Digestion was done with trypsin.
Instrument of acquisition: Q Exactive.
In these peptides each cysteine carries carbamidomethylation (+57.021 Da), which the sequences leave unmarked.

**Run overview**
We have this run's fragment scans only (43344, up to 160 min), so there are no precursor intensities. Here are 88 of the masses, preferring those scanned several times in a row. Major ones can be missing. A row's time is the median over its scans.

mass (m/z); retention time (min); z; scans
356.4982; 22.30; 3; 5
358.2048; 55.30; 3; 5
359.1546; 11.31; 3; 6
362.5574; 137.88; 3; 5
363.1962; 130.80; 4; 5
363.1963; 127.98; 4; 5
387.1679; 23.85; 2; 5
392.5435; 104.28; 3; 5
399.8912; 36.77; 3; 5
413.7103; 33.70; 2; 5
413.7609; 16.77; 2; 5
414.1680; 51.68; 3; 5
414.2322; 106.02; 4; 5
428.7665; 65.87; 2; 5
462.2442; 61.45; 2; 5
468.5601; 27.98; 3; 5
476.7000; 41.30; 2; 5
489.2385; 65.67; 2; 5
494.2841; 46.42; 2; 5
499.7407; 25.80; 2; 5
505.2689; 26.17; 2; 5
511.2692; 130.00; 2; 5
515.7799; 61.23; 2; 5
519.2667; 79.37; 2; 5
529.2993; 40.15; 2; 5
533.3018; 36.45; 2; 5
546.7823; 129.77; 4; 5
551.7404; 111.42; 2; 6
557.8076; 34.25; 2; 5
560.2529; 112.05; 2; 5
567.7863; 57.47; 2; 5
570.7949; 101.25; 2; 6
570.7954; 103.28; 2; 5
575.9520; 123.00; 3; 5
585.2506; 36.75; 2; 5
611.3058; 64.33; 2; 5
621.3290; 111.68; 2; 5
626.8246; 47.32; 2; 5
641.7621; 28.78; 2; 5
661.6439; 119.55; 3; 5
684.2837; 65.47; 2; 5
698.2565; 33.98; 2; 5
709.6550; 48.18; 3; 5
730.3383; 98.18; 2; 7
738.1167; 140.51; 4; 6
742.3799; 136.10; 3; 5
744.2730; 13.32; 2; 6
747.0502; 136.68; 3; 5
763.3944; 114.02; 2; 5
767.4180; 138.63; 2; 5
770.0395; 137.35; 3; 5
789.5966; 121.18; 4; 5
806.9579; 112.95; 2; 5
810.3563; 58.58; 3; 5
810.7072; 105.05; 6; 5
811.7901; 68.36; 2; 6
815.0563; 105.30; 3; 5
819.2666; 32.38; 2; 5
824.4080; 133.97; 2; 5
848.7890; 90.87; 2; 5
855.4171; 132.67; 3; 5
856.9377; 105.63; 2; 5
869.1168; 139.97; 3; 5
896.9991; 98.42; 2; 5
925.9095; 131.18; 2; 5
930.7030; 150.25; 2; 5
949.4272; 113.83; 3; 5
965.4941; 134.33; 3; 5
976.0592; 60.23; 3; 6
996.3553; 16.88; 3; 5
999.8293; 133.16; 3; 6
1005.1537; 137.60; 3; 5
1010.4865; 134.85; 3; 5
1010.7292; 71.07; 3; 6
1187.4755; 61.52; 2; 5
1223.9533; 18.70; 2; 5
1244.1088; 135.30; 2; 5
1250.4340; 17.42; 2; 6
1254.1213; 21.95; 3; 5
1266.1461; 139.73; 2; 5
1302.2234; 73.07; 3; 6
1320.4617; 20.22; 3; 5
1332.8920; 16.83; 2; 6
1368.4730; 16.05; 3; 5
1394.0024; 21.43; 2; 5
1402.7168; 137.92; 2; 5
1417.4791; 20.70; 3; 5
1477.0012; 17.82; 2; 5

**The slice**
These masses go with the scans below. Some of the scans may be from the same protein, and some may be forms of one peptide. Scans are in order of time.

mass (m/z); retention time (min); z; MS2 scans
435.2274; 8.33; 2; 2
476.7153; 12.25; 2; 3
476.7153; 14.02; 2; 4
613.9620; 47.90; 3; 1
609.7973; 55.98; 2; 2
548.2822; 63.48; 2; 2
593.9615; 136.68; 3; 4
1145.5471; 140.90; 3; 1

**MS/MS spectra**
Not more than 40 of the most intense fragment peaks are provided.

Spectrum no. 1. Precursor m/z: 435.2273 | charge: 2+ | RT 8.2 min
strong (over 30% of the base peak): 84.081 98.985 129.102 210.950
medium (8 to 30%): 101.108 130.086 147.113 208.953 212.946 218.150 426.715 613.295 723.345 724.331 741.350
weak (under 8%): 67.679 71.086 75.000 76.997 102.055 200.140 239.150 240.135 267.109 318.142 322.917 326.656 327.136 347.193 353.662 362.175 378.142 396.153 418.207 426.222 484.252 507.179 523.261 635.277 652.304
Suggested sequence: KQEHEAK
Probability correct: 99%
Peaks accounted for: 147.113 is y1; 218.150 is y2; 347.193 is y3; 484.252 is y4; 613.295 is y5; 741.350 is y6; 523.261 is b4; 652.304 is b5; 326.656 is b5^2; 723.345 is b6; 362.175 is b6^2; 129.102 is y1-18; 130.086 is y1-17; 200.140 is y2-18; 724.331 is y6-17; 239.150 is b2-18; 240.135 is b2-17; 635.277 is b5-17; 318.142 is b5-17^2; 353.662 is b6-17^2; 101.108 is a1; 426.222 is p-18^2; 426.715 is p-17^2; 378.142 is int EHE-18; 396.153 is int EHE; 84.081 is K-17 immonium; 102.055 is E immonium

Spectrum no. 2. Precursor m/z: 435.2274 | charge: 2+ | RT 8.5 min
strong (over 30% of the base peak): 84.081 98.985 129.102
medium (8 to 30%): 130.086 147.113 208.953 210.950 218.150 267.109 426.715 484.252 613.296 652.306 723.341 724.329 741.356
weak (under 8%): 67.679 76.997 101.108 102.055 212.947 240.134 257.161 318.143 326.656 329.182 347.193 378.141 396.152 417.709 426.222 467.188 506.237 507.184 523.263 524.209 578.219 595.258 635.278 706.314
Same precursor as scan 1 and at about the same time. The peaks in common include scan 1's b5^2, b6, y1, y2, y3, y4, y5 and y6.
Suggested sequence: KQEHEAK
Probability correct: 99%
Peaks accounted for: 147.113 is y1; 218.150 is y2; 347.193 is y3; 484.252 is y4; 613.296 is y5; 741.356 is y6; 257.161 is b2; 523.263 is b4; 652.306 is b5; 326.656 is b5^2; 723.341 is b6; 129.102 is y1-18; 130.086 is y1-17; 329.182 is y3-18; 724.329 is y6-17; 240.134 is b2-17; 506.237 is b4-17; 635.278 is b5-17; 318.143 is b5-17^2; 706.314 is b6-17; 101.108 is a1; 426.222 is p-18^2; 426.715 is p-17^2; 267.109 is int EH; 378.141 is int EHE-18; 396.152 is int EHE; 467.188 is int EHEA; 524.209 is int QEHE; 84.081 is K-17 immonium; 102.055 is E immonium

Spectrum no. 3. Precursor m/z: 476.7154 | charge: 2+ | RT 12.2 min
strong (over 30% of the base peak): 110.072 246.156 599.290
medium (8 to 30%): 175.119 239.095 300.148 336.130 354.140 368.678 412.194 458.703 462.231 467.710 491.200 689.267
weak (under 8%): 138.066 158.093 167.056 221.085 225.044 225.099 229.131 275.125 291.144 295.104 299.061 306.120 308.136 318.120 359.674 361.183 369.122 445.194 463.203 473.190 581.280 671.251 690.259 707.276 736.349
Suggested sequence: ESHHTDAR
Probability correct: 99%
Peaks accounted for: 175.119 is y1; 246.156 is y2; 361.183 is y3; 462.231 is y4; 599.290 is y5; 300.148 is y5^2; 736.349 is y6; 368.678 is y6^2; 412.194 is y7^2; 354.140 is b3; 491.200 is b4; 707.276 is b6; 158.093 is y1-17; 229.131 is y2-17; 581.280 is y5-18; 291.144 is y5-18^2; 359.674 is y6-18^2; 336.130 is b3-18; 473.190 is b4-18; 689.267 is b6-18; 463.203 is a4; 467.710 is p-18^2; 225.099 is int SH; 275.125 is int HH; 110.072 is H immonium

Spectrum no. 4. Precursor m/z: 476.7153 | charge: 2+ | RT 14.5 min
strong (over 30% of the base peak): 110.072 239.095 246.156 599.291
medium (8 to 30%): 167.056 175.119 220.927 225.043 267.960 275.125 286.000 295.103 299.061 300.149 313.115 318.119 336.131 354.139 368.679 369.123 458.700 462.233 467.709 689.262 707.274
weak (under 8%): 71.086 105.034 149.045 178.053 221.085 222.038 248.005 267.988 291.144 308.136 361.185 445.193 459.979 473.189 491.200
The same precursor as scan 3, but 2 min later. The peaks in common include scan 3's b6, y1, y2, y3, y4, y5, y5^2 and y6^2.
Suggested sequence: ESHHTDAR
Probability correct: 99%
Peaks accounted for: 175.119 is y1; 246.156 is y2; 361.185 is y3; 462.233 is y4; 599.291 is y5; 300.149 is y5^2; 368.679 is y6^2; 354.139 is b3; 491.200 is b4; 707.274 is b6; 291.144 is y5-18^2; 336.131 is b3-18; 473.189 is b4-18; 689.262 is b6-18; 467.709 is p-18^2; 275.125 is int HH; 110.072 is H immonium

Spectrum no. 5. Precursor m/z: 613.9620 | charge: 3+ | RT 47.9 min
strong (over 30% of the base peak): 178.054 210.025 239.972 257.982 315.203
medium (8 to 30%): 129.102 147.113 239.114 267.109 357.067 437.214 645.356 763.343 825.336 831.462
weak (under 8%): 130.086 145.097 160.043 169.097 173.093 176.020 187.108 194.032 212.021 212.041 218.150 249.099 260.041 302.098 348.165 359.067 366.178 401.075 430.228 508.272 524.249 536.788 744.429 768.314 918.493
Suggested sequence: HEVASEDGPSSVSKDPAK
Probability correct: 99%
Peaks accounted for: 147.113 is y1; 218.150 is y2; 315.203 is y3; 430.228 is y4; 645.356 is y6; 744.429 is y7; 831.462 is y8; 918.493 is y9; 508.272 is y10^2; 536.788 is y11^2; 267.109 is b2; 366.178 is b3; 437.214 is b4; 524.249 is b5; 768.314 is b7; 825.336 is b8; 763.343 is b15^2; 129.102 is y1-18; 130.086 is y1-17; 249.099 is b2-18; 348.165 is b3-18; 239.114 is a2; 169.097 is int PA; 187.108 is int SV; 302.098 is int EDG

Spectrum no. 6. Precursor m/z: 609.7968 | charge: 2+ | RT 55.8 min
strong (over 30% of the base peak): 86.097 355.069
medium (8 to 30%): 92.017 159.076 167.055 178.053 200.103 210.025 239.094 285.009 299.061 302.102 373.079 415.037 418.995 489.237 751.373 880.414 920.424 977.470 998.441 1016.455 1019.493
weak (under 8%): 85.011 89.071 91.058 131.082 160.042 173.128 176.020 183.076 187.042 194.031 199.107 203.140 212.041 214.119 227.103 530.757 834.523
Suggested sequence: AQVNNRDMSIA
Probability correct: 70%
Competing matches: anything else - 30%
Peaks accounted for: 203.140 is y2; 920.424 is y8; 1019.493 is y9; 200.103 is b2; 1016.455 is b9; 183.076 is b2-17; 998.441 is b9-18; 86.097 is L/I immonium

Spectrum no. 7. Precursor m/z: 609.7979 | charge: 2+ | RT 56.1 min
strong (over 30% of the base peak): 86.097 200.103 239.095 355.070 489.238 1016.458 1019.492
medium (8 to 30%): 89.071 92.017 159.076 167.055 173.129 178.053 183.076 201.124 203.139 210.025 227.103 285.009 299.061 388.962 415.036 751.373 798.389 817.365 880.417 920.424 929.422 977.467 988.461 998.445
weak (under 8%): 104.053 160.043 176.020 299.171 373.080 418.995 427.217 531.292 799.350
Suggested sequence: AQVNNRDMSIA
Probability correct: 99%
Peaks accounted for: 203.139 is y2; 920.424 is y8; 1019.492 is y9; 200.103 is b2; 299.171 is b3; 798.389 is b7; 929.422 is b8; 1016.458 is b9; 183.076 is b2-17; 998.445 is b9-18; 988.461 is a9; 173.129 is int SI-28; 201.124 is int SI; 86.097 is L/I immonium; 104.053 is M immonium

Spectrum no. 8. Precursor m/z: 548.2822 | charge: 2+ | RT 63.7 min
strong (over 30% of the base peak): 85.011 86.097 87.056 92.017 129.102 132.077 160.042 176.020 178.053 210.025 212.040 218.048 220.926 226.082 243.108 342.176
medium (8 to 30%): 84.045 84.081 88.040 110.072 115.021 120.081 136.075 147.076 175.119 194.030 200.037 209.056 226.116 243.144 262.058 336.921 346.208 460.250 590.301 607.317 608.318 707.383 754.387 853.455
Suggested sequence: NQVFFNKAQ
Probability correct: 99%
Peaks accounted for: 147.076 is y1; 346.208 is y3; 460.250 is y4; 607.317 is y5; 754.387 is y6; 853.455 is y7; 243.108 is b2; 342.176 is b3; 226.082 is b2-17; 87.056 is a1; 84.045 is Q-17 immonium; 84.081 is K-17 immonium; 120.081 is F immonium

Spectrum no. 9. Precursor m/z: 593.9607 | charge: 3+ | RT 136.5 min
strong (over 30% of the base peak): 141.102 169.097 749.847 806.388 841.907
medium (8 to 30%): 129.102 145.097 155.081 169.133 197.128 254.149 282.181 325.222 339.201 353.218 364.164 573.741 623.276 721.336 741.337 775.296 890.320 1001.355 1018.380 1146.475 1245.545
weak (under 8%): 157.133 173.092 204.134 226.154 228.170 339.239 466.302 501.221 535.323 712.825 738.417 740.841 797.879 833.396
Suggested sequence: PAIGPVVKQDCNHCGK
Probability correct: 99%
Peaks accounted for: 204.134 is y2; 364.164 is y3; 501.221 is y4; 775.296 is y6; 890.320 is y7; 1018.380 is y8; 1146.475 is y9; 573.741 is y9^2; 1245.545 is y10; 623.276 is y10^2; 721.336 is y12^2; 749.847 is y13^2; 806.388 is y14^2; 841.907 is y15^2; 169.097 is b2; 282.181 is b3; 339.201 is b4; 535.323 is b6; 129.102 is y1-18; 1001.355 is y8-17; 712.825 is y12-17^2; 740.841 is y13-18^2; 741.337 is y13-17^2; 797.879 is y14-17^2; 833.396 is y15-17^2; 141.102 is a2; 155.081 is int GP; 169.133 is int PV-28; 197.128 is int PV; 228.170 is int VK; 254.149 is int GPV; 353.218 is int GPVV

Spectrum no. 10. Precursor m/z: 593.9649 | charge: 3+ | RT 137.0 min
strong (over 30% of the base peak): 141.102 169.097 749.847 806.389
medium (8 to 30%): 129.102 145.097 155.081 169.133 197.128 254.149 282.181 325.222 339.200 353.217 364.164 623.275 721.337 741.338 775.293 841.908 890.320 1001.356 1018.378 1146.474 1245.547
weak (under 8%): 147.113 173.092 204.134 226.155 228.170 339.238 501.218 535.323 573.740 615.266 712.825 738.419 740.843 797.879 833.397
Same precursor as scan 9. The peaks in common include scan 9's y9, y9^2, y10, y10^2, y12^2, y13^2, y14^2 and y15^2.
Suggested sequence: PAIGPVVKQDCNHCGK
Probability correct: 90%
Peaks accounted for: 147.113 is y1; 204.134 is y2; 364.164 is y3; 501.218 is y4; 615.266 is y5; 775.293 is y6; 890.320 is y7; 1018.378 is y8; 1146.474 is y9; 573.740 is y9^2; 1245.547 is y10; 623.275 is y10^2; 721.337 is y12^2; 749.847 is y13^2; 806.389 is y14^2; 841.908 is y15^2; 169.097 is b2; 282.181 is b3; 339.200 is b4; 535.323 is b6; 129.102 is y1-18; 1001.356 is y8-17; 712.825 is y12-17^2; 740.843 is y13-18^2; 741.338 is y13-17^2; 797.879 is y14-17^2; 833.397 is y15-17^2; 141.102 is a2; 155.081 is int GP; 169.133 is int PV-28; 197.128 is int PV; 228.170 is int VK; 254.149 is int GPV; 353.217 is int GPVV

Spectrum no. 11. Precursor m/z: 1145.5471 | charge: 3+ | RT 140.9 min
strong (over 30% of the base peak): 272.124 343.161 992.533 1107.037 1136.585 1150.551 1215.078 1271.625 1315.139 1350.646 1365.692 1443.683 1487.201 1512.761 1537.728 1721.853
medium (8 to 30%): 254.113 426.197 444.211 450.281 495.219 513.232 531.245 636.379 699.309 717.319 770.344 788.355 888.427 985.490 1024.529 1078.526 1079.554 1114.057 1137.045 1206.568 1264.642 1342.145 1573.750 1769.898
Suggested sequence: STTATSWASLESGGEAEGSLFTQGSPMQSVFKR
Probability correct: 99%
Peaks accounted for: 450.281 is y3; 636.379 is y5; 992.533 is y8; 1079.554 is y9; 1136.585 is y10; 1264.642 is y11; 1365.692 is y12; 1512.761 is y13; 1769.898 is y16; 985.490 is y18^2; 1078.526 is y20^2; 1107.037 is y21^2; 1150.551 is y22^2; 1215.078 is y23^2; 1271.625 is y24^2; 1315.139 is y25^2; 1350.646 is y26^2; 1443.683 is y27^2; 1487.201 is y28^2; 1537.728 is y29^2; 1206.568 is y23-17^2; 1342.145 is y26-17^2; 272.124 is b3-18; 343.161 is b4-18; 444.211 is b5-18; 531.245 is b6-18; 717.319 is b7-18; 788.355 is b8-18

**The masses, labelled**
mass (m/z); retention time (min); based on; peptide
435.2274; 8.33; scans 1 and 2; KQEHEAK
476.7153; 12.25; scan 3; ESHHTDAR
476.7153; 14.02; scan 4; ESHHTDAR
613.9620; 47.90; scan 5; HEVASEDGPSSVSKDPAK
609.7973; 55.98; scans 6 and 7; AQVNNRDMSIA
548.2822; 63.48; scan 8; NQVFFNKAQ
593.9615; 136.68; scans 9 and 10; PAIGPVVKQDCNHCGK
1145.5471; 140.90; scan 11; STTATSWASLESGGEAEGSLFTQGSPMQSVFKR